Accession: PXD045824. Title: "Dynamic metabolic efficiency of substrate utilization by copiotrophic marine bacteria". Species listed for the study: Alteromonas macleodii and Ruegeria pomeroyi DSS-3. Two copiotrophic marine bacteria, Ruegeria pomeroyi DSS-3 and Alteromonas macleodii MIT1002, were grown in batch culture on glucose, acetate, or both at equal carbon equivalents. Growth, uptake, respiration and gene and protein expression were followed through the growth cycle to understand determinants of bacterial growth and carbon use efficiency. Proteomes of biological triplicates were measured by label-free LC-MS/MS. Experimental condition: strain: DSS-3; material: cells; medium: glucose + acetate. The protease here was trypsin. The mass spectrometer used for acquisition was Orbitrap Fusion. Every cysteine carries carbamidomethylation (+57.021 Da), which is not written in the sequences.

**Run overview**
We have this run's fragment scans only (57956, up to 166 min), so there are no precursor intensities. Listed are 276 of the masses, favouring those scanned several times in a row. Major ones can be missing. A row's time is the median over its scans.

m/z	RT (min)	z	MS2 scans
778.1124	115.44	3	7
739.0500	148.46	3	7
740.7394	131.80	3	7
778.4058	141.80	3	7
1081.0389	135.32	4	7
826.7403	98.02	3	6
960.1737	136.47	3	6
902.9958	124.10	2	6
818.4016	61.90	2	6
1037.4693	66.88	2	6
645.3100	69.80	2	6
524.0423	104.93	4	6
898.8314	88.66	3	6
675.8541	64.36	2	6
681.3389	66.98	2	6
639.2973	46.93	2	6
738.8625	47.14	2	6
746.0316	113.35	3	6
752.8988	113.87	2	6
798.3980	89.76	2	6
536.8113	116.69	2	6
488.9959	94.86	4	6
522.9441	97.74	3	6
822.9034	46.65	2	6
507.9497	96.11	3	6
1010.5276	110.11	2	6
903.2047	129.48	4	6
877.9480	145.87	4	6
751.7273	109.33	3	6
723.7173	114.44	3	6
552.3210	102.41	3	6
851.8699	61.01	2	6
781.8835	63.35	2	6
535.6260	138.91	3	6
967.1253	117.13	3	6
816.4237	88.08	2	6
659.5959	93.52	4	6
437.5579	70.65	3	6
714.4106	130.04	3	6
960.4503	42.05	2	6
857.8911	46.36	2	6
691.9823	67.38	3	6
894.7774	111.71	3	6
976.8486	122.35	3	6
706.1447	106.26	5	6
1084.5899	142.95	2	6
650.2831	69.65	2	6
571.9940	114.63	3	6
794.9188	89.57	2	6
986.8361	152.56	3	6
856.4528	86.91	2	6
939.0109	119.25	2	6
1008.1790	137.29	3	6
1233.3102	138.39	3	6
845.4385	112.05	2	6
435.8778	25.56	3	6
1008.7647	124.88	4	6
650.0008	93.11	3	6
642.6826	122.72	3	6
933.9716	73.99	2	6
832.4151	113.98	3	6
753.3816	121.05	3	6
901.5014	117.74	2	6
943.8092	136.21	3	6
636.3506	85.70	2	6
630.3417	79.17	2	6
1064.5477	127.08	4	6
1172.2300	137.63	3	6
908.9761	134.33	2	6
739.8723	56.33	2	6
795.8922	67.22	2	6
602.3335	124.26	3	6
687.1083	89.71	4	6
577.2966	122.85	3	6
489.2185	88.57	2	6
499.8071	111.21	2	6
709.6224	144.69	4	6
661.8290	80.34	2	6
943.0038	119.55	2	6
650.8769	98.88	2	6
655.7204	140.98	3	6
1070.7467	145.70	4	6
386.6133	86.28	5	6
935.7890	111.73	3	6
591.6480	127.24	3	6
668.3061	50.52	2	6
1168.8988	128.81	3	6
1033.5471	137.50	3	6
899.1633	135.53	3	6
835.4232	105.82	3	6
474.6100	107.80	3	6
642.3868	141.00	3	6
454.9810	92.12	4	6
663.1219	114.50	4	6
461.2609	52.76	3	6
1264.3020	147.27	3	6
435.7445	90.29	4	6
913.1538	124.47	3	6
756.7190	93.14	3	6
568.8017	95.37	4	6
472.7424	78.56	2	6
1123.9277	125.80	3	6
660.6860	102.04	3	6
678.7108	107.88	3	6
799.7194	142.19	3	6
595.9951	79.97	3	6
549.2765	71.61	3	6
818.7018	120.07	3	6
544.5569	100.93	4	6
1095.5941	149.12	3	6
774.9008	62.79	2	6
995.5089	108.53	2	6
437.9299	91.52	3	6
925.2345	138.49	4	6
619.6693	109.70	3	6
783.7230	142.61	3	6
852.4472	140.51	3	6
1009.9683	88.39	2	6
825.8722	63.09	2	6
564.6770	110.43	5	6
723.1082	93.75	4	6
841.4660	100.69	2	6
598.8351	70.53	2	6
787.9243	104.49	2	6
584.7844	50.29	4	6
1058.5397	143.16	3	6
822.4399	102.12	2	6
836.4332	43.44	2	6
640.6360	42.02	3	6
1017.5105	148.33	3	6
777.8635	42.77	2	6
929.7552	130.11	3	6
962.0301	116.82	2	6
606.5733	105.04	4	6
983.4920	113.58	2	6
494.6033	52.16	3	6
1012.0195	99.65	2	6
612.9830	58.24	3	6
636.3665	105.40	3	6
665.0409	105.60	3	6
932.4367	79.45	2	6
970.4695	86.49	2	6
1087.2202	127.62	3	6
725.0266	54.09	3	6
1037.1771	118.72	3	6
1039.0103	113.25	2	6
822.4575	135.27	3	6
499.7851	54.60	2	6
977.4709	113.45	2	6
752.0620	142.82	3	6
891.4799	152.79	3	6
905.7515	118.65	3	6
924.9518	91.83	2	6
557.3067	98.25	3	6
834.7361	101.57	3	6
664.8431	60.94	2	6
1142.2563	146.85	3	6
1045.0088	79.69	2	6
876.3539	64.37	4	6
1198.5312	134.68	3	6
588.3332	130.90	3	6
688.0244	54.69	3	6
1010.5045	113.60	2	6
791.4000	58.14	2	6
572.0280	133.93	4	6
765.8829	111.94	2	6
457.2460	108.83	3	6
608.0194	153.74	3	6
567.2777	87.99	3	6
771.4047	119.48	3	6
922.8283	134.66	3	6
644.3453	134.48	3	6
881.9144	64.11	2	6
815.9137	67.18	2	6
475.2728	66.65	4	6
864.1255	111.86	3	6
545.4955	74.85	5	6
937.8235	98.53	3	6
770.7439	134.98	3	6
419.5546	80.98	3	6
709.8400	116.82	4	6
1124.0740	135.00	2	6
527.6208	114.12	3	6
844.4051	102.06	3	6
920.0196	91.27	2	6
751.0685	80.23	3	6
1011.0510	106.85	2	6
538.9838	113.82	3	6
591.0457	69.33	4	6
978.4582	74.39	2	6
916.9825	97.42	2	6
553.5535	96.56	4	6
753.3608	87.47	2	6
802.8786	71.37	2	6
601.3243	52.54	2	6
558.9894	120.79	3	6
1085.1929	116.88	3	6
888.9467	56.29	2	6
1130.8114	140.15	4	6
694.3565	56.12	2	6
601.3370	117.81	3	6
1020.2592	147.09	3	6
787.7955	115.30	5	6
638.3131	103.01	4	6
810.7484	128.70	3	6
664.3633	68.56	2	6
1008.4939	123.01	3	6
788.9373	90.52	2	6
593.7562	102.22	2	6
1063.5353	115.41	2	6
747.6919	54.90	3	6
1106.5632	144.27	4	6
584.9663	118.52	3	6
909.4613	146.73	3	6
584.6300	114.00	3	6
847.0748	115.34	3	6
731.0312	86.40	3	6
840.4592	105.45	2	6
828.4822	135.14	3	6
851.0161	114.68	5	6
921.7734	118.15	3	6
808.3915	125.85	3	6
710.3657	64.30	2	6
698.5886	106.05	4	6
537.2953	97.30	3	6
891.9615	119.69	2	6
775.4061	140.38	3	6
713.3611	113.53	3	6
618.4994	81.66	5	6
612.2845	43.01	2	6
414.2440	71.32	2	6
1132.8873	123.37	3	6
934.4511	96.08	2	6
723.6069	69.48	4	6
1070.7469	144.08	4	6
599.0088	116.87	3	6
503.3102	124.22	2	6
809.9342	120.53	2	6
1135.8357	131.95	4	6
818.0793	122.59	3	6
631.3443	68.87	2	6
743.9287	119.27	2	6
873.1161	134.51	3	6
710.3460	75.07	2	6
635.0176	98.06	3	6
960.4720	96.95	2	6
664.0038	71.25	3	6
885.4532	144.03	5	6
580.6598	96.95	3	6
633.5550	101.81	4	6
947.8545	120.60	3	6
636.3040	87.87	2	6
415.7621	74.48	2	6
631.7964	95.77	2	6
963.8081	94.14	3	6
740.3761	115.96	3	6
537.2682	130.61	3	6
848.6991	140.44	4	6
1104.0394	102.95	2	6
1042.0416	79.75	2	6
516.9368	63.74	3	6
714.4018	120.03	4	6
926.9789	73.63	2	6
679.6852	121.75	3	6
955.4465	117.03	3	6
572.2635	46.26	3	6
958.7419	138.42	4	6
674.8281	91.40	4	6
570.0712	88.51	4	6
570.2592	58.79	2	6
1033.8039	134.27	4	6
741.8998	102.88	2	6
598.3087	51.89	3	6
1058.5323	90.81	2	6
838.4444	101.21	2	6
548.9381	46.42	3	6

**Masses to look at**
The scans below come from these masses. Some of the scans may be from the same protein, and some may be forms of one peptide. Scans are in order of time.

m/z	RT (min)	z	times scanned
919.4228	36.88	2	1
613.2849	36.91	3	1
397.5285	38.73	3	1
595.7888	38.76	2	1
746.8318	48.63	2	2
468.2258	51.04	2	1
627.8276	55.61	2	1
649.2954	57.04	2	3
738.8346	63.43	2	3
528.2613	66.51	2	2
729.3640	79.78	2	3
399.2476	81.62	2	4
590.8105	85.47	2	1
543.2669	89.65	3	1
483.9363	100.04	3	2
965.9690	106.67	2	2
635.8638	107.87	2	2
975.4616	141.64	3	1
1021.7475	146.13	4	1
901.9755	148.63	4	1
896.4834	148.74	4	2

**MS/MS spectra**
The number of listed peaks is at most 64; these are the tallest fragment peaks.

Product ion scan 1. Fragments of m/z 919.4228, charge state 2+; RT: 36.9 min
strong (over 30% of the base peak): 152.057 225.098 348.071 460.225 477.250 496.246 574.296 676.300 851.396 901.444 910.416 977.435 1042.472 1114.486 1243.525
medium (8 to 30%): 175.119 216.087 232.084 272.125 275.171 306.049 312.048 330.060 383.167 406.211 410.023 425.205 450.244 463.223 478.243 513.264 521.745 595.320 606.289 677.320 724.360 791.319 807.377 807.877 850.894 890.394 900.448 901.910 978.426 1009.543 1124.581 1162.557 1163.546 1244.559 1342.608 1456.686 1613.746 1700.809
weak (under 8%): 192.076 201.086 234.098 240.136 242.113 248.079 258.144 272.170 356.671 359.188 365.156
Top hit: HSGTLVEHSVDSEGNNR
P(correct): 99%
Next best: nothing close
Ion assignments: y1 = 175.119, b2 = 225.098, b4-H2O = 365.156, b4 = 383.167, y4 = 460.225, b5-H2O = 478.243, b5 = 496.246, b6 = 595.320, y6 = 676.300, b7 = 724.360, y7 = 791.319, y15++ = 807.377, y16++ = 850.894, y16++ isotope = 851.396, y8 = 890.394, precursor-H2O++ = 910.416, y9 = 977.435, y10 = 1114.486, b11 = 1162.557, y11 = 1243.525, y12 = 1342.608, y15 = 1613.746

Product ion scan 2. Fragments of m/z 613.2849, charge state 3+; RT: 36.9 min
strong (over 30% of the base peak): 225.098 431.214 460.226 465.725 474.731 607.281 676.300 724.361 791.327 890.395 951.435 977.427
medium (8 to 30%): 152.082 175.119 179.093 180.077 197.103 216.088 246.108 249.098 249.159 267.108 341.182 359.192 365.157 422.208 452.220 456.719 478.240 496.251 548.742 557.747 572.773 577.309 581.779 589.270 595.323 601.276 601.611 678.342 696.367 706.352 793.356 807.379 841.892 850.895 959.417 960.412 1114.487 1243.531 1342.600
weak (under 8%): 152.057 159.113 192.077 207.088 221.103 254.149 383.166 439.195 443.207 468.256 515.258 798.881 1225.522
Same neutral mass as scan 1, at another charge and at about the same time. The peaks in common include scan 1's y7, y8, y9, y10, y11, y12, y15++ and y16++.
Top hit: HSGTLVEHSVDSEGNNR
P(correct): 99%
Next best: nothing close
Ion assignments: y1 = 175.119, a2 = 197.103, b2-H2O = 207.088, b2 = 225.098, internal-SGT = 246.108, internal-EH-H2O = 249.098, internal-EH = 267.108, internal-SGTL = 359.192, b4-H2O = 365.157, b4 = 383.166, b8-H2O++ = 422.208, b8++ = 431.214, internal-HSVD = 439.195, y4 = 460.226, b9-H2O++ = 465.725, a5 = 468.256, b9++ = 474.731, b5-H2O = 478.240, b5 = 496.251, b10-H2O++ = 515.258, y10-H2O++ = 548.742, y10++ = 557.747, b11-H2O++ = 572.773, b6-H2O = 577.309, b11++ = 581.779, y5 = 589.270, b6 = 595.323, precursor-H2O+++ = 607.281, y6 = 676.300, a7 = 696.367, b7-H2O = 706.352, b7 = 724.361, y7 = 791.327, y15++ = 807.379, y16-H2O++ = 841.892, y16++ = 850.895, y8 = 890.395, y9-H2O = 959.417, y9-H2O isotope = 960.412, y9 = 977.427, y10 = 1114.487, y11-H2O = 1225.522, y11 = 1243.531, y12 = 1342.600

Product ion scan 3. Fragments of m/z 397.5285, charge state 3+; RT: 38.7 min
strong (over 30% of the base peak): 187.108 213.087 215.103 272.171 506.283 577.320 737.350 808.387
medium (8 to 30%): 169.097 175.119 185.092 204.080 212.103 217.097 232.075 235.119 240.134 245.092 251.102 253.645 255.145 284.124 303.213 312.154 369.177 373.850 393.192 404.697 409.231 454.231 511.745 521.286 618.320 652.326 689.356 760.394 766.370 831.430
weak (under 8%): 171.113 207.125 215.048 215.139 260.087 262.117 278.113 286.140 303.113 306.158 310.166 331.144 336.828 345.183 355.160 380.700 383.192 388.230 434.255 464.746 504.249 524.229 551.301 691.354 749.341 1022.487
Top hit: APDVACAPHPR
P(correct): 99%
Next best: nothing close
Ion assignments: b2 = 169.097, internal-VA = 171.113, y1 = 175.119, internal-PD-CO = 185.092, internal-DV-CO = 187.108, internal-AC-CO = 204.080, internal-PH-CO = 207.125, internal-PD = 213.087, internal-DV = 215.103, internal-AC = 232.075, internal-PH = 235.119, y4++ = 253.645, y2-NH3 = 255.145, y2 = 272.171, b3 = 284.124, internal-DVA = 286.140, internal-ACA = 303.113, internal-APH = 306.158, internal-PDV = 312.154, internal-VAC = 331.144, y6++ = 369.177, y10+++ = 373.850, b4 = 383.192, y7++ = 404.697, y3 = 409.231, b5 = 454.231, y4 = 506.283, y9++ = 511.745, y5 = 577.320, y6 = 737.350, y7 = 808.387, y9 = 1022.487
Looks chimeric with: FNPAAAGEEKR (3+), giving b2 = 262.117, y2 = 303.213, y5 = 618.320, y6 = 689.356, y7 = 760.394, y8 = 831.430

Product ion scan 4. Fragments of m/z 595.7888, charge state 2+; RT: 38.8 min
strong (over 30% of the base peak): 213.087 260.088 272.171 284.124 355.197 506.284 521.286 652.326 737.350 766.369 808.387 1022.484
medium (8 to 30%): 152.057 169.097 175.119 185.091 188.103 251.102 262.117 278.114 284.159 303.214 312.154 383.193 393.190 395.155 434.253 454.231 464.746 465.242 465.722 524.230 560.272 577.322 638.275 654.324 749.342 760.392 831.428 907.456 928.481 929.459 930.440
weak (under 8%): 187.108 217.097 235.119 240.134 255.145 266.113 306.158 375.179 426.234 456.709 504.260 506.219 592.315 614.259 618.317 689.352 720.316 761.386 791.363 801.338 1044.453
Same neutral mass as scan 3, at another charge and at about the same time. Recurring here: that scan's b5, y1, y2, y4, y5, y6, y7 and y9.
Top hit: APDVACAPHPR
P(correct): 99%
Next best: nothing close
Ion assignments: b2 = 169.097, y1 = 175.119, internal-PD-CO = 185.091, internal-PD = 213.087, internal-PH = 235.119, y2-NH3 = 255.145, b3-H2O = 266.113, y2 = 272.171, b3 = 284.124, internal-APH = 306.158, internal-PDV = 312.154, a4 = 355.197, b4 = 383.193, a5 = 426.234, b5 = 454.231, y4 = 506.284, y10++ = 560.272, y5 = 577.322, b6 = 614.259, y6 = 737.350, y7-NH3 = 791.363, y7 = 808.387, y8 = 907.456, y9 = 1022.484
Looks chimeric with: FNPAAAGEEKR (2+), giving b2 = 262.117, y2 = 303.214, y5 = 618.317, y7 = 760.392, y8 = 831.428, y9 = 928.481

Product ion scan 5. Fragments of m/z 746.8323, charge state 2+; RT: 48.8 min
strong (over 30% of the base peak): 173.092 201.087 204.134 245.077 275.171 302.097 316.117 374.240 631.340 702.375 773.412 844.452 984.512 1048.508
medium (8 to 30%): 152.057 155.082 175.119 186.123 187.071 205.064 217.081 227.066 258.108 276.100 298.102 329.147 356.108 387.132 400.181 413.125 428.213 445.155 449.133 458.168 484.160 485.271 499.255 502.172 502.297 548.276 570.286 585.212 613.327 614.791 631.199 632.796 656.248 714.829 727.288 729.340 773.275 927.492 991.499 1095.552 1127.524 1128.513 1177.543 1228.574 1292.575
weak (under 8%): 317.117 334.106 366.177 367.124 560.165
Top hit: AEDEGM[+15.9949]AAAEQVAGK
P(correct): 99%
Next best: nothing close
Ion assignments: a2 = 173.092, y2-H2O = 186.123, internal-EG = 187.071, b2 = 201.087, y2 = 204.134, internal-GM[+15.9949] = 205.064, internal-ED-CO = 217.081, internal-ED-H2O = 227.066, internal-ED = 245.077, internal-EQ = 258.108, y3 = 275.171, internal-GM[+15.9949]A = 276.100, b3-H2O = 298.102, internal-DEG = 302.097, b3 = 316.117, internal-AEQ = 329.147, internal-EGM[+15.9949] = 334.106, y4 = 374.240, internal-AAEQ = 400.181, internal-AEQV = 428.213, b4 = 445.155, internal-DEGM[+15.9949] = 449.133, b5-H2O = 484.160, y5-NH3 = 485.271, b5 = 502.172, y5 = 502.297, b6-CH4SO = 585.212, y6-H2O = 613.327, b6-H2O = 631.199, y6 = 631.340, b7-CH4SO = 656.248, y7 = 702.375, precursor-CH4SO++ = 714.829, b8-CH4SO = 727.288, b8-H2O = 773.275, y8 = 773.412, y9 = 844.452, y10-CH4SO = 927.492, y11-CH4SO = 984.512, y10 = 991.499, y11 = 1048.508, y12 = 1177.543, y13-CH4SO = 1228.574, y13 = 1292.575

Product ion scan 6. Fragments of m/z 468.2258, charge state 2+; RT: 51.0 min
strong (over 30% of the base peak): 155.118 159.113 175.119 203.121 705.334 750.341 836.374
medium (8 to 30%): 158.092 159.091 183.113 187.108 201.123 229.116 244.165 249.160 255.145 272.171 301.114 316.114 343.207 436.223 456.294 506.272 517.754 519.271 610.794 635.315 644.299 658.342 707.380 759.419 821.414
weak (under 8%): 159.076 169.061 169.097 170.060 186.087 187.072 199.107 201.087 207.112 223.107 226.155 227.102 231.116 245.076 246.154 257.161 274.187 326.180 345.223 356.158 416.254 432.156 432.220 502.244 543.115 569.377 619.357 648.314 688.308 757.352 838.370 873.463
Top hit: VMGENMVR
P(correct): 99%
Next best: nothing close
Ion assignments: y1-NH3 = 158.092, y1 = 175.119, a2 = 203.121, b2 = 231.116, y2-NH3 = 257.161, y2 = 274.187, internal-GEN = 301.114, internal-MGEN = 432.156, y4-NH3 = 502.244, y4 = 519.271, y5 = 648.314, y6-NH3 = 688.308, y6 = 705.334, y7 = 836.374
Looks chimeric with: IDSYIAPR (2+), giving b2 = 229.116, y2 = 272.171, y3 = 343.207, y4 = 456.294, y5 = 619.357, y7 = 821.414

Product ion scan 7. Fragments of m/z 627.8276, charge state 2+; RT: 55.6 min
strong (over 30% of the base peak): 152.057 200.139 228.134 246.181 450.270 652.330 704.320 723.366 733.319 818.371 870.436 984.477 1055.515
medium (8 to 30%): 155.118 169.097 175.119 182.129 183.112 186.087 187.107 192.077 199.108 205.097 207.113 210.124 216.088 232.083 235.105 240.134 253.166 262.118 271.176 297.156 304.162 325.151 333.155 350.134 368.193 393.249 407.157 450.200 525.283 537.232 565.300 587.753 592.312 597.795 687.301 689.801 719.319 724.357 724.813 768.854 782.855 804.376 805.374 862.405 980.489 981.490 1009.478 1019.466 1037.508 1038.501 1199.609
Top hit: AKANFASDGFVK
P(correct): 99%
Next best: nothing close
Ion assignments: b2-H2O = 182.129, b2-NH3 = 183.112, internal-AN = 186.087, b2 = 200.139, internal-GF = 205.097, y2 = 246.181, b3-H2O = 253.166, internal-NF = 262.118, b3 = 271.176, internal-ANF = 333.155, b4-NH3 = 368.193, y3 = 393.249, internal-SDGF = 407.157, y4 = 450.270, y5 = 565.300, y11++ = 592.312, y6 = 652.330, y7 = 723.366, b9 = 862.405, y8 = 870.436, y9 = 984.477, b10 = 1009.478, y10-H2O = 1037.508, y10 = 1055.515

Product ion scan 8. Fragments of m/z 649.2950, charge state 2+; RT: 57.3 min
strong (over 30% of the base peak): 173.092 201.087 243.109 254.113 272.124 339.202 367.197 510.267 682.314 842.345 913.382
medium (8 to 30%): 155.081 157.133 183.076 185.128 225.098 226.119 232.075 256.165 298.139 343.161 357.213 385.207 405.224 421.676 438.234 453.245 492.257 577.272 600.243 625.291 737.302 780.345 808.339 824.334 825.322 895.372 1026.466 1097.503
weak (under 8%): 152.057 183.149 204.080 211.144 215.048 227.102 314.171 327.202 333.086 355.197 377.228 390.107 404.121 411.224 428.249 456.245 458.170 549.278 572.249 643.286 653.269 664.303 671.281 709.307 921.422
Top hit: EAALACGDGPIHS
P(correct): 99%
Next best: nothing close
Ion assignments: internal-GP = 155.081, internal-AL-CO = 157.133, a2 = 173.092, b2-H2O = 183.076, internal-PI-CO = 183.149, internal-AL = 185.128, b2 = 201.087, internal-AC-CO = 204.080, internal-PI = 211.144, y2-H2O = 225.098, internal-AC = 232.075, y2 = 243.109, b3-H2O = 254.113, internal-AAL = 256.165, b3 = 272.124, internal-AALA = 327.202, internal-CGD = 333.086, a4 = 357.213, b4-H2O = 367.197, b4 = 385.207, internal-CGDG = 390.107, internal-ACGD = 404.121, internal-GPIH = 405.224, y8++ = 421.676, a5 = 428.249, b5-H2O = 438.234, y4 = 453.245, b5 = 456.245, y5-H2O = 492.257, y5 = 510.267, y6 = 625.291, y7-H2O = 664.303, y7 = 682.314, y8-H2O = 824.334, y8 = 842.345, y9-H2O = 895.372, y9 = 913.382, y10 = 1026.466, y11 = 1097.503

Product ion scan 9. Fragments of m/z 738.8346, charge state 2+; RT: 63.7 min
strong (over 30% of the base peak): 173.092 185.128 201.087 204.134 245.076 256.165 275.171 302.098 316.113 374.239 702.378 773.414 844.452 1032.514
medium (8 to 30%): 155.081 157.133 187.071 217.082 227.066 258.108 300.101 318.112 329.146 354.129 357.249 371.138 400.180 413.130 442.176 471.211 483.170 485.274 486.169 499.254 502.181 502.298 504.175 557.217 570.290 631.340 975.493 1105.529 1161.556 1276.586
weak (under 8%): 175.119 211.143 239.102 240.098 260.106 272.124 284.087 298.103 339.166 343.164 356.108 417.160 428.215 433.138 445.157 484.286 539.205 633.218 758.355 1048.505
Compared with scan 5, this peptide measures about 16.00 Da lighter. Recurring here: that scan's y2, y3, y4, y5, y6, y7, y8 and y9. Shifted by that mass: that scan's y10 to 975.493, y11 to 1032.514, y12 to 1161.556, y13 to 1276.586.
Top hit: AEDEGMAAAEQVAGK
P(correct): 99%
Next best: nothing close
Ion assignments: a2 = 173.092, internal-EG = 187.071, b2 = 201.087, y2 = 204.134, internal-ED-CO = 217.082, internal-ED-H2O = 227.066, internal-EQ-H2O = 240.098, internal-ED = 245.076, internal-EQ = 258.108, internal-GMA = 260.106, internal-AAE = 272.124, y3 = 275.171, internal-DEG-H2O = 284.087, b3-H2O = 298.103, internal-EGM-H2O = 300.101, internal-DEG = 302.098, b3 = 316.113, internal-EGM = 318.112, internal-AEQ = 329.146, y4 = 374.239, internal-AAEQ = 400.180, a4 = 417.160, internal-AEQV = 428.215, internal-DEGM = 433.138, b4 = 445.157, y5-NH3 = 485.274, b5 = 502.181, y5 = 502.298, y6 = 631.340, b6 = 633.218, y7 = 702.378, y8 = 773.414, y9 = 844.452, y10 = 975.493, y11 = 1032.514, y12 = 1161.556, y13 = 1276.586
Looks chimeric with: LAALGGGGTTCSAPLK (2+), giving b2 = 185.128, b3 = 256.165, y3 = 357.249, y11 = 1048.505, y12 = 1105.529

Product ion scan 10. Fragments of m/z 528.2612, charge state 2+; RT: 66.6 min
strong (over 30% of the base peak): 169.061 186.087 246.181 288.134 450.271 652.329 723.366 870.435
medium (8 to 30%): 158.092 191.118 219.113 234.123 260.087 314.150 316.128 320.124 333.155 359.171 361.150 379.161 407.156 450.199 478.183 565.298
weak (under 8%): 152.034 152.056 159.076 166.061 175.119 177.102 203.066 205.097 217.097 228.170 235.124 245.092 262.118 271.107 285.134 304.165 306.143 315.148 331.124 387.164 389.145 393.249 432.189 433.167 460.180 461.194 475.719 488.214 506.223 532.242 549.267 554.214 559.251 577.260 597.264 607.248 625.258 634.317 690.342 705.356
Compared with scan 7, the neutral mass is about 199.13 Da lighter. Shared peaks include that scan's y2, y3, y4, y5, y6, y7 and y8.
Top hit: ANFASDGFVK
P(correct): 99%
Next best: nothing close
Ion assignments: a2 = 158.092, internal-AS = 159.076, b2-NH3 = 169.061, internal-GF-CO = 177.102, b2 = 186.087, internal-FA-CO = 191.118, internal-SD = 203.066, internal-GF = 205.097, internal-FA = 219.113, y2-H2O = 228.170, internal-NF-CO = 234.123, y2 = 246.181, internal-SDG = 260.087, internal-NF = 262.118, internal-FAS-H2O = 288.134, internal-GFV = 304.165, internal-FAS = 306.143, b3-H2O = 315.148, b3-NH3 = 316.128, internal-DGF = 320.124, internal-ASDG = 331.124, b3 = 333.155, b4-NH3 = 387.164, y3 = 393.249, internal-SDGF = 407.156, y4 = 450.271, y5 = 565.298, y6-H2O = 634.317, y6 = 652.329, y7-H2O = 705.356, y7 = 723.366, y8 = 870.435

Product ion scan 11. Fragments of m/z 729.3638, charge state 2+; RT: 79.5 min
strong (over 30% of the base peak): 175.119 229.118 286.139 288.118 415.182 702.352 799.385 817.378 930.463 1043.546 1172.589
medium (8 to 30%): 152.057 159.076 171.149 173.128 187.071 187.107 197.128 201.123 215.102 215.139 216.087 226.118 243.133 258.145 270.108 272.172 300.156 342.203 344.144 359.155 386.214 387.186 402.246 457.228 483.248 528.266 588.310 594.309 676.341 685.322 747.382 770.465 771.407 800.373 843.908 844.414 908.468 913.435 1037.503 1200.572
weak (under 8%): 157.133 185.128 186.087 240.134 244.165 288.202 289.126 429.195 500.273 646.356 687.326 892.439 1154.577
Top hit: ADVELLDNGENLR
P(correct): 99%
Next best: nothing close
Ion assignments: a2 = 159.076, y1 = 175.119, b2 = 187.071, internal-DV-CO = 187.107, internal-VE-CO = 201.123, internal-DV = 215.102, internal-EL-CO = 215.139, internal-VE = 229.118, internal-EL = 243.133, a3 = 258.145, b3 = 286.139, y2 = 288.202, internal-VEL = 342.203, internal-DVE = 344.144, a4 = 387.186, y3 = 402.246, b4 = 415.182, internal-DVEL = 457.228, a5 = 500.273, b5 = 528.266, y5 = 588.310, y6-NH3 = 685.322, y6 = 702.352, y7 = 817.378, y8-NH3 = 913.435, y8 = 930.463, y9 = 1043.546, y10-H2O = 1154.577, y10 = 1172.589

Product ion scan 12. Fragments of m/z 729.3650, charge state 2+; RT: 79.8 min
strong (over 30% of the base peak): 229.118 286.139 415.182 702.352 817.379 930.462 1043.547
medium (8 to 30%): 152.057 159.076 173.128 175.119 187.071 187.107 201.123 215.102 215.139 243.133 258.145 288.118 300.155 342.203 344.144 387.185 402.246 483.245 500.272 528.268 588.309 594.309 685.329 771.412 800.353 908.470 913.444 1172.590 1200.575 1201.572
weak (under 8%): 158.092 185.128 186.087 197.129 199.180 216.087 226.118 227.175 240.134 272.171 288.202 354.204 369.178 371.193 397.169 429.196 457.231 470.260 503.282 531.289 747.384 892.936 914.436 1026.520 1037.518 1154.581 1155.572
Same precursor as scan 11 and at about the same time. Shared peaks include that scan's y2, y3, y5, y6, y7, y8, y9 and y10.
Top hit: ADVELLDNGENLR
P(correct): 99%
Next best: nothing close
Ion assignments: y1-NH3 = 158.092, a2 = 159.076, y1 = 175.119, b2 = 187.071, internal-DV-CO = 187.107, internal-LL-CO = 199.180, internal-VE-CO = 201.123, internal-DV = 215.102, internal-EL-CO = 215.139, internal-LL = 227.175, internal-VE = 229.118, internal-EL = 243.133, a3 = 258.145, b3 = 286.139, y2 = 288.202, internal-VEL = 342.203, internal-DVE = 344.144, a4 = 387.185, b4-H2O = 397.169, y3 = 402.246, b4 = 415.182, internal-DVEL = 457.231, a5 = 500.272, b5 = 528.268, y4 = 531.289, y5 = 588.309, y6-NH3 = 685.329, y6 = 702.352, y7-NH3 = 800.353, y7 = 817.379, y8-NH3 = 913.444, y8 = 930.462, y9-NH3 = 1026.520, y9 = 1043.547, y10-H2O = 1154.581, y10-NH3 = 1155.572, y10 = 1172.590
Looks chimeric with: TGEIAGAGLDVYEHGTQVNPR (3+), giving y2 = 272.171, b3 = 288.118, y7 = 771.412, y8 = 908.470, y9 = 1037.518, y10 = 1200.575

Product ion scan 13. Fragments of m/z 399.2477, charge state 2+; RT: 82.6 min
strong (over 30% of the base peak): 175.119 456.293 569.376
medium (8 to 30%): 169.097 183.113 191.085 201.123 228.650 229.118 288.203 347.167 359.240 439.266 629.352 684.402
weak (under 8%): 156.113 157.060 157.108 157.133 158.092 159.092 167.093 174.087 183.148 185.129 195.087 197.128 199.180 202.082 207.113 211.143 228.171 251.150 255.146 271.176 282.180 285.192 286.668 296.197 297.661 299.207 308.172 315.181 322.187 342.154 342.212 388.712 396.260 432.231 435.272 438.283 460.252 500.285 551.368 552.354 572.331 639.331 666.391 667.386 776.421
Top hit: LDLPALR
P(correct): 99%
Next best: nothing close
Ion assignments: y1-H2O = 157.108, internal-AL-CO = 157.133, y1-NH3 = 158.092, internal-PA = 169.097, y1 = 175.119, internal-LP-CO = 183.148, internal-AL = 185.129, a2 = 201.123, internal-LP = 211.143, y4++ = 228.650, b2 = 229.118, y2-NH3 = 271.176, internal-LPA = 282.180, y5++ = 285.192, y2 = 288.203, y3-NH3 = 342.212, y3 = 359.240, y4-H2O = 438.283, y4-NH3 = 439.266, y4 = 456.293, y5-NH3 = 552.354, y5 = 569.376, y6-H2O = 666.391, y6 = 684.402

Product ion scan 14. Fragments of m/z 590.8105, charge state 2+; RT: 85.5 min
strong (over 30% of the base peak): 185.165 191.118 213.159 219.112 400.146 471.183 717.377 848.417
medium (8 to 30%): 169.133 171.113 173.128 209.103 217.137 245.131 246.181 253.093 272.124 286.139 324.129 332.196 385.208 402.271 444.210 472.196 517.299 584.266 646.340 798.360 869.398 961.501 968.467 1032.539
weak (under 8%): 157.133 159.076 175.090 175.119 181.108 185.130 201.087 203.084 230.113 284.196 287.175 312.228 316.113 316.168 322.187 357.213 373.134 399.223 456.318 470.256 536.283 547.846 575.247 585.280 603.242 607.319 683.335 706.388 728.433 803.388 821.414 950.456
Top hit: LVVADVIAHDE
P(correct): 90%
Next best: nothing close
Ion assignments: a2 = 185.165, b2 = 213.159, internal-VIA = 284.196, internal-VAD = 286.139, b3 = 312.228, internal-IAH = 322.187, internal-AHD = 324.129, internal-VVAD = 385.208, internal-ADVI = 399.223, y3 = 400.146, y4 = 471.183, y5 = 584.266, y6 = 683.335, y7 = 798.360, y8 = 869.398, y9-H2O = 950.456, y9 = 968.467
Looks chimeric with: FALMAEDGVVK (2+), giving b2 = 219.112, y2 = 246.181, b3 = 332.196, y4 = 402.271, y5 = 517.299, y6 = 646.340, y7 = 717.377, y8 = 848.417, y9 = 961.501, y10 = 1032.539

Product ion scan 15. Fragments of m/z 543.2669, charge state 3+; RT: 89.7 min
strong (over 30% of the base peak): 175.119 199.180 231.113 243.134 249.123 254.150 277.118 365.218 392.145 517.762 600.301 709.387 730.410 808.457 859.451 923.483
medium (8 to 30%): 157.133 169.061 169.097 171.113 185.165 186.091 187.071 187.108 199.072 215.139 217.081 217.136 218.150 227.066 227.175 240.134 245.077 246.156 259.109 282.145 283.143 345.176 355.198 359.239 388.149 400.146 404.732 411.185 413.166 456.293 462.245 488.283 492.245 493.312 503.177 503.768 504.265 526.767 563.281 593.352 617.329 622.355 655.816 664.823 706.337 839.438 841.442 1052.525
Top hit: EGLEFEDVSEKFAK
P(correct): 99%
Next best: nothing close
Ion assignments: b2-H2O = 169.061, b2 = 187.071, y2 = 218.150, b3-H2O = 282.145, internal-SEK = 345.176, y6++ = 355.198, y3 = 365.218, internal-FED = 392.145, y7++ = 404.732, b4-H2O = 411.185, y8++ = 462.245, internal-SEKF = 492.245, y4 = 493.312, y9-H2O++ = 517.762, y9++ = 526.767, y10++ = 600.301, y5 = 622.355, y11-H2O++ = 655.816, y11++ = 664.823, y6 = 709.387, y7 = 808.457, y8 = 923.483, y9 = 1052.525

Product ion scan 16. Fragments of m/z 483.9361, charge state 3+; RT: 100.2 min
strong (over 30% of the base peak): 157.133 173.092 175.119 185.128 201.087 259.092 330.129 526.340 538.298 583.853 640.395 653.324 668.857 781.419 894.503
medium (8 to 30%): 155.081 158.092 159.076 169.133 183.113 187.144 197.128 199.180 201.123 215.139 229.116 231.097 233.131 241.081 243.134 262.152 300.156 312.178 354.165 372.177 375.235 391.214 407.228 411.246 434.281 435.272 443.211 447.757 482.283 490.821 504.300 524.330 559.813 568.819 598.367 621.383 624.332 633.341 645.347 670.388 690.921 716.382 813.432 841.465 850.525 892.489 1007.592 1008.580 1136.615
Top hit: LAEEIIKDYLSR
P(correct): 99%
Next best: nothing close
Ion assignments: a2 = 157.133, y1-NH3 = 158.092, internal-AE-CO = 173.092, y1 = 175.119, internal-LS-H2O = 183.113, b2 = 185.128, internal-AE = 201.087, internal-LS = 201.123, internal-EI-CO = 215.139, internal-EE-CO = 231.097, internal-EE-H2O = 241.081, internal-EI = 243.134, internal-EE = 259.092, y2 = 262.152, internal-AEE = 330.129, internal-EEI-H2O = 354.165, internal-EEI = 372.177, y3 = 375.235, y6++ = 391.214, b4 = 443.211, y7++ = 447.757, y8++ = 504.300, y4 = 538.298, y9-H2O++ = 559.813, y9++ = 568.819, y10-H2O++ = 624.332, y10++ = 633.341, y5 = 653.324, y11++ = 668.857, y6 = 781.419, y7 = 894.503, y8 = 1007.592

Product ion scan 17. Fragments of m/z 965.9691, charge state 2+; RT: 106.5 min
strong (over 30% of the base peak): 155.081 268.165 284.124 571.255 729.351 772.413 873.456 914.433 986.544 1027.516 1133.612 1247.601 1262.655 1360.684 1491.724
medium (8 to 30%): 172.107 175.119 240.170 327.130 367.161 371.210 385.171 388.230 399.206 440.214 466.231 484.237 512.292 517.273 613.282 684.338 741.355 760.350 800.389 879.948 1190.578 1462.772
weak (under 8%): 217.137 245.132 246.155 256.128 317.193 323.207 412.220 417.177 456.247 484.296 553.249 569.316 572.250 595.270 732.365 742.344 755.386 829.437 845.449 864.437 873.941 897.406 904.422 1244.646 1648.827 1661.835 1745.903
Top hit: GDPGLMLGYLNAPDEAAAR
P(correct): 99%
Next best: nothing close
Ion assignments: internal-PG = 155.081, y1 = 175.119, internal-LM-CO = 217.137, internal-LM = 245.132, y2 = 246.155, internal-PGL = 268.165, internal-APD = 284.124, y3 = 317.193, b4 = 327.130, y4 = 388.230, internal-PGLM = 399.206, a5 = 412.220, b5 = 440.214, internal-PGLML = 512.292, y5 = 517.273, b6-H2O = 553.249, b6 = 571.255, b7 = 684.338, y7 = 729.351, b8 = 741.355, y8 = 800.389, y17++ = 879.948, y9-NH3 = 897.406, b9 = 904.422, y9 = 914.433, y10 = 1027.516, y11 = 1190.578, y12 = 1247.601, y13 = 1360.684, y14 = 1491.724, y16 = 1661.835
Looks chimeric with: VSPGETVEFITPAGGAMLR (2+), giving y8 = 772.413, y9 = 873.456, y10 = 986.544, y11 = 1133.612, y12 = 1262.655, y14 = 1462.772, y16 = 1648.827

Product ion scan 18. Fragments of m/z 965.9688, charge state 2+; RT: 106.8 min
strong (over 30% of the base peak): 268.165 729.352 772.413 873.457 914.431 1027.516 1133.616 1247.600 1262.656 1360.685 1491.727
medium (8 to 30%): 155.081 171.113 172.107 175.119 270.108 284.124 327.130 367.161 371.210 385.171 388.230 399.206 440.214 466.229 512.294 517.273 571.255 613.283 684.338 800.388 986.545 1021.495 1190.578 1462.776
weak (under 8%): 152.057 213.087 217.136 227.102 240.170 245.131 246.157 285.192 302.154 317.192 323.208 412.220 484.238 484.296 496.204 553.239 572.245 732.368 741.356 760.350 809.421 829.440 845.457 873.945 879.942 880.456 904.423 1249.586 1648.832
The same precursor as scan 17 and at about the same time. Recurring here: that scan's y8, y9, y10, y11, y12, y13, y14 and y17++.
Top hit: GDPGLMLGYLNAPDEAAAR
P(correct): 99%
Next best: nothing close
Ion assignments: internal-PG = 155.081, internal-GL = 171.113, y1 = 175.119, internal-DP = 213.087, internal-LM-CO = 217.136, internal-LM = 245.131, y2 = 246.157, internal-PGL = 268.165, b3 = 270.108, internal-APD = 284.124, internal-GLM = 302.154, y3 = 317.192, b4 = 327.130, y4 = 388.230, internal-PGLM = 399.206, a5 = 412.220, b5 = 440.214, y5 = 517.273, b6-H2O = 553.239, b6 = 571.255, b7 = 684.338, y7 = 729.352, b8 = 741.356, y8 = 800.388, y17++ = 879.942, b9 = 904.423, y9 = 914.431, y10 = 1027.516, y11 = 1190.578, y12 = 1247.600, y13 = 1360.685, y14 = 1491.727
Looks chimeric with: VSPGETVEFITPAGGAMLR (2+), giving y8 = 772.413, y9 = 873.457, y10 = 986.545, y11 = 1133.616, y12 = 1262.656, y14 = 1462.776, y16 = 1648.832

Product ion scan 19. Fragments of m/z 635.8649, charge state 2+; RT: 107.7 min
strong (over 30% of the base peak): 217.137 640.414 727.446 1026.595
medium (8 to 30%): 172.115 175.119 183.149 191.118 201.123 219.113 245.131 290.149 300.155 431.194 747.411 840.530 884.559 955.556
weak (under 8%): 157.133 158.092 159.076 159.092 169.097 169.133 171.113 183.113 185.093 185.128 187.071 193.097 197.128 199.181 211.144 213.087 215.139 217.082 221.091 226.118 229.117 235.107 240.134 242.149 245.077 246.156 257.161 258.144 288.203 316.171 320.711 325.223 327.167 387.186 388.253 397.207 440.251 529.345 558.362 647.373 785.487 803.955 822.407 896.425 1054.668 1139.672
Top hit: MIADLSPAAILR
P(correct): 99%
Next best: nothing close
Ion assignments: internal-IA-CO = 157.133, y1-NH3 = 158.092, internal-AD-CO = 159.076, internal-PA = 169.097, y1 = 175.119, internal-LS-H2O = 183.113, internal-SP = 185.093, internal-IA = 185.128, internal-AD = 187.071, internal-LS = 201.123, a2 = 217.137, internal-DL = 229.117, internal-PAA = 240.134, b2 = 245.131, y2 = 288.203, internal-IAD = 300.155, b3 = 316.171, y6++ = 320.711, internal-SPAA = 327.167, internal-ADLS = 387.186, b4 = 431.194, y6 = 640.414, y7 = 727.446, y8 = 840.530, y9 = 955.556, y10 = 1026.595, y11 = 1139.672

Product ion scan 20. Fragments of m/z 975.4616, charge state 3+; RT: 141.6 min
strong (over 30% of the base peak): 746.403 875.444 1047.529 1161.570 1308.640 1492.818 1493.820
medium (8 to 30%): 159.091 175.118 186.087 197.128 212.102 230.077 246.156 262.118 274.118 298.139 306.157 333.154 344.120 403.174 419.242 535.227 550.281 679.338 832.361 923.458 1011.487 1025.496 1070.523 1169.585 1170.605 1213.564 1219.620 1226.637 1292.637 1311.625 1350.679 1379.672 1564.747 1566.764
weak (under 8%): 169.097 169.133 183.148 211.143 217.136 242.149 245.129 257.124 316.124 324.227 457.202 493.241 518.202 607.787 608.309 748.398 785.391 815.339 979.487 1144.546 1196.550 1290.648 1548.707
Top hit: WSFNPAEGPNLFGQAFNATEPVMLMR
P(correct): 90%
Next best: nothing close
Ion assignments: imm. W = 159.091, internal-PA = 169.097, internal-PV-CO = 169.133, y1 = 175.118, internal-GQ = 186.087, internal-PV = 197.128, internal-NP = 212.102, internal-ML-CO = 217.136, internal-ML = 245.129, internal-GQA = 257.124, internal-FN = 262.118, b2 = 274.118, internal-PAE = 298.139, y2 = 306.157, internal-FGQ = 333.154, b3-H2O = 403.174, y3 = 419.242, b4-NH3 = 518.202, b4 = 535.227, y4 = 550.281, y6 = 746.403, b7-NH3 = 815.339, b7 = 832.361, y7 = 875.444, y9 = 1047.529, y10-NH3 = 1144.546, y10 = 1161.570, b11 = 1213.564, y11 = 1308.640, y12 = 1379.672, y14 = 1564.747

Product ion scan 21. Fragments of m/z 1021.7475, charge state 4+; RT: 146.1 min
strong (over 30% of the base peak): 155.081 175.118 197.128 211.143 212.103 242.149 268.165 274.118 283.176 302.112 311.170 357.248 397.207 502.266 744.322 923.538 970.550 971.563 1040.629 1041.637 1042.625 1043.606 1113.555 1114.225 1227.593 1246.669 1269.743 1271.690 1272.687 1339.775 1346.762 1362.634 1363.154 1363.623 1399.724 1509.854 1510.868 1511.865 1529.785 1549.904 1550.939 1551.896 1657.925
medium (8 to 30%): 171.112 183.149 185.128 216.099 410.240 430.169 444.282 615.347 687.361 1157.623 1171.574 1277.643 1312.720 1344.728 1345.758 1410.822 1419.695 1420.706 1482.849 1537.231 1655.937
Top hit: DWQTNVPGIYAIGDVIEGPMLAHKAEDEGMAAAEQVAGK selected as M+2
P(correct): 50%
Next best: other (50%)
Ion assignments: a2 = 274.118, b2 = 302.112, b3 = 430.169, b6 = 744.322, y33+++ = 1113.555, b11-H2O = 1227.593, y27++ = 1362.634

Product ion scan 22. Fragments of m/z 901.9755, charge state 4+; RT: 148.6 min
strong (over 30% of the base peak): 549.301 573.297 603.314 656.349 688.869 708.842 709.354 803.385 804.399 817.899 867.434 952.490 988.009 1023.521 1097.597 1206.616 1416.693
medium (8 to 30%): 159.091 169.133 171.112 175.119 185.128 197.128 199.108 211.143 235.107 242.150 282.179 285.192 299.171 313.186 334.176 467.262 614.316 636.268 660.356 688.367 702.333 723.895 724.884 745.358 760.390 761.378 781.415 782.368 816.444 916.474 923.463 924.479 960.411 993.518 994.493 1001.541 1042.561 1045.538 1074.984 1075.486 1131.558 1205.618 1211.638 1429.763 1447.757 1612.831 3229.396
Top hit: unidentified

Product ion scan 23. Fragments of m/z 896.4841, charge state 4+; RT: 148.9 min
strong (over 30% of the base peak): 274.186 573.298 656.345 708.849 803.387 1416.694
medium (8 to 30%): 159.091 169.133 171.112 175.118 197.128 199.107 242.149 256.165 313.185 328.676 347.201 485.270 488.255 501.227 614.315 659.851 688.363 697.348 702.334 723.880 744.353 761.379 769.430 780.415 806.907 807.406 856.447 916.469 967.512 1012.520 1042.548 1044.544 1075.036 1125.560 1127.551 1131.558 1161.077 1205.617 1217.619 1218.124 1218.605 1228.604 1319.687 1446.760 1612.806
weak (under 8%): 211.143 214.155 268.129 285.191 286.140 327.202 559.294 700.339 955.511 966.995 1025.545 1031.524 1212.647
Top hit: LGNTVEFPIAYLGAIAAGIVPVPTSSQLTEPETAR
P(correct): 99%
Next best: nothing close
Ion assignments: internal-VP-CO = 169.133, b2 = 171.112, y1 = 175.118, internal-VP = 197.128, internal-PT = 199.107, internal-PI = 211.143, internal-QL-CO = 214.155, internal-QL = 242.149, internal-AIA = 256.165, b3-NH3 = 268.129, internal-PTS = 286.140, internal-GAIA = 313.185, internal-AIAA = 327.202, y3 = 347.201, b5 = 485.270, internal-PTSSQ = 501.227, y5 = 573.298, b6 = 614.315, y13-NH3++ = 700.339, y6 = 702.334, y13++ = 708.849, b7-NH3 = 744.353, b7 = 761.379, y7 = 803.387, y15++ = 806.907, y15++ isotope = 807.406, y16++ = 856.447, y8 = 916.469, y20++ = 1012.520, b10 = 1042.548, y10 = 1131.558, b11 = 1205.617, y11 = 1218.605, y13 = 1416.694, b14 = 1446.760, y15 = 1612.806
Looks chimeric with: GGQQEVLQAAIDKGDITIVGEAYTDGWLPANAQR (4+), giving y4 = 488.255, y5 = 559.294, y6 = 656.345, y7 = 769.430, y8 = 955.511, y10 = 1127.551, y11 = 1228.604

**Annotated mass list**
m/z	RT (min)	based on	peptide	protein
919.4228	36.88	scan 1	HSGTLVEHSVDSEGNNR	Uncharacterized protein (Q5LU73)
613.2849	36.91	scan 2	HSGTLVEHSVDSEGNNR	Uncharacterized protein (Q5LU73)
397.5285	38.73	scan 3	APDVACAPHPR	Benzoate-coenzyme A ligase, putative (Q5LRQ6)
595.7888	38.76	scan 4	APDVACAPHPR	Benzoate-coenzyme A ligase, putative (Q5LRQ6)
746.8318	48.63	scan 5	AEDEGM[+15.9949]AAAEQVAGK	lpdA
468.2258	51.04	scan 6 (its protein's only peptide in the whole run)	VMGENMVR	Renal dipeptidase family protein (Q5LTK4) (rests on one peptide)
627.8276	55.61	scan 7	AKANFASDGFVK	lpdA
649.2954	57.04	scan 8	EAALACGDGPIHS	lpdA
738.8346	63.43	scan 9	AEDEGMAAAEQVAGK	lpdA
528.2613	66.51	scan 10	ANFASDGFVK	lpdA
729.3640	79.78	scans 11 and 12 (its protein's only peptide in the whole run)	ADVELLDNGENLR	Lipoprotein, putative (Q5LQL2) (rests on one peptide)
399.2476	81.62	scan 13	LDLPALR	Benzoate-coenzyme A ligase, putative (Q5LRQ6)
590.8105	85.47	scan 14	LVVADVIAHDE	Uncharacterized protein (Q5LU73)
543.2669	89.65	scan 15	EGLEFEDVSEKFAK	Uncharacterized protein (Q5LU73)
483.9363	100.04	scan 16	LAEEIIKDYLSR	Uncharacterized protein (Q5LU73)
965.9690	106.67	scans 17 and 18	GDPGLMLGYLNAPDEAAAR	Benzoate-coenzyme A ligase, putative (Q5LRQ6)
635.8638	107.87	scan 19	MIADLSPAAILR	Benzoate-coenzyme A ligase, putative (Q5LRQ6)
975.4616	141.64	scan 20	WSFNPAEGPNLFGQAFNATEPVMLMR	Uncharacterized protein (Q5LU73)
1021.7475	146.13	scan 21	DWQTNVPGIYAIGDVIEGPMLAHKAEDEGMAAAEQVAGK selected as M+2 (uncertain)	lpdA, if the peptide is right
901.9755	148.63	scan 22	no label	-
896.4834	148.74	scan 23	LGNTVEFPIAYLGAIAAGIVPVPTSSQLTEPETAR	Benzoate-coenzyme A ligase, putative (Q5LRQ6)

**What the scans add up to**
- Scans 1, 2, 14, 15, 16 and 20: 5 peptides of Uncharacterized protein (SPO1185, Q5LU73). These scans cover residues 138-180 and 230-266 of its 266 residues.
- Scans 3, 4, 13, 17, 18, 19 and 23: 5 peptides of Benzoate-coenzyme A ligase, putative (SPO2069, Q5LRQ6). These scans cover residues 78-135, 270-276 and 358-376 of its 505 residues.
- Scans 5, 7, 8, 9 and 10: 4 peptides of Dihydrolipoyl dehydrogenase (lpdA, Q5LXD1). These scans cover residues 320-334, 383-394 and 450-462 of its 462 residues. Scan 21 may belong here too.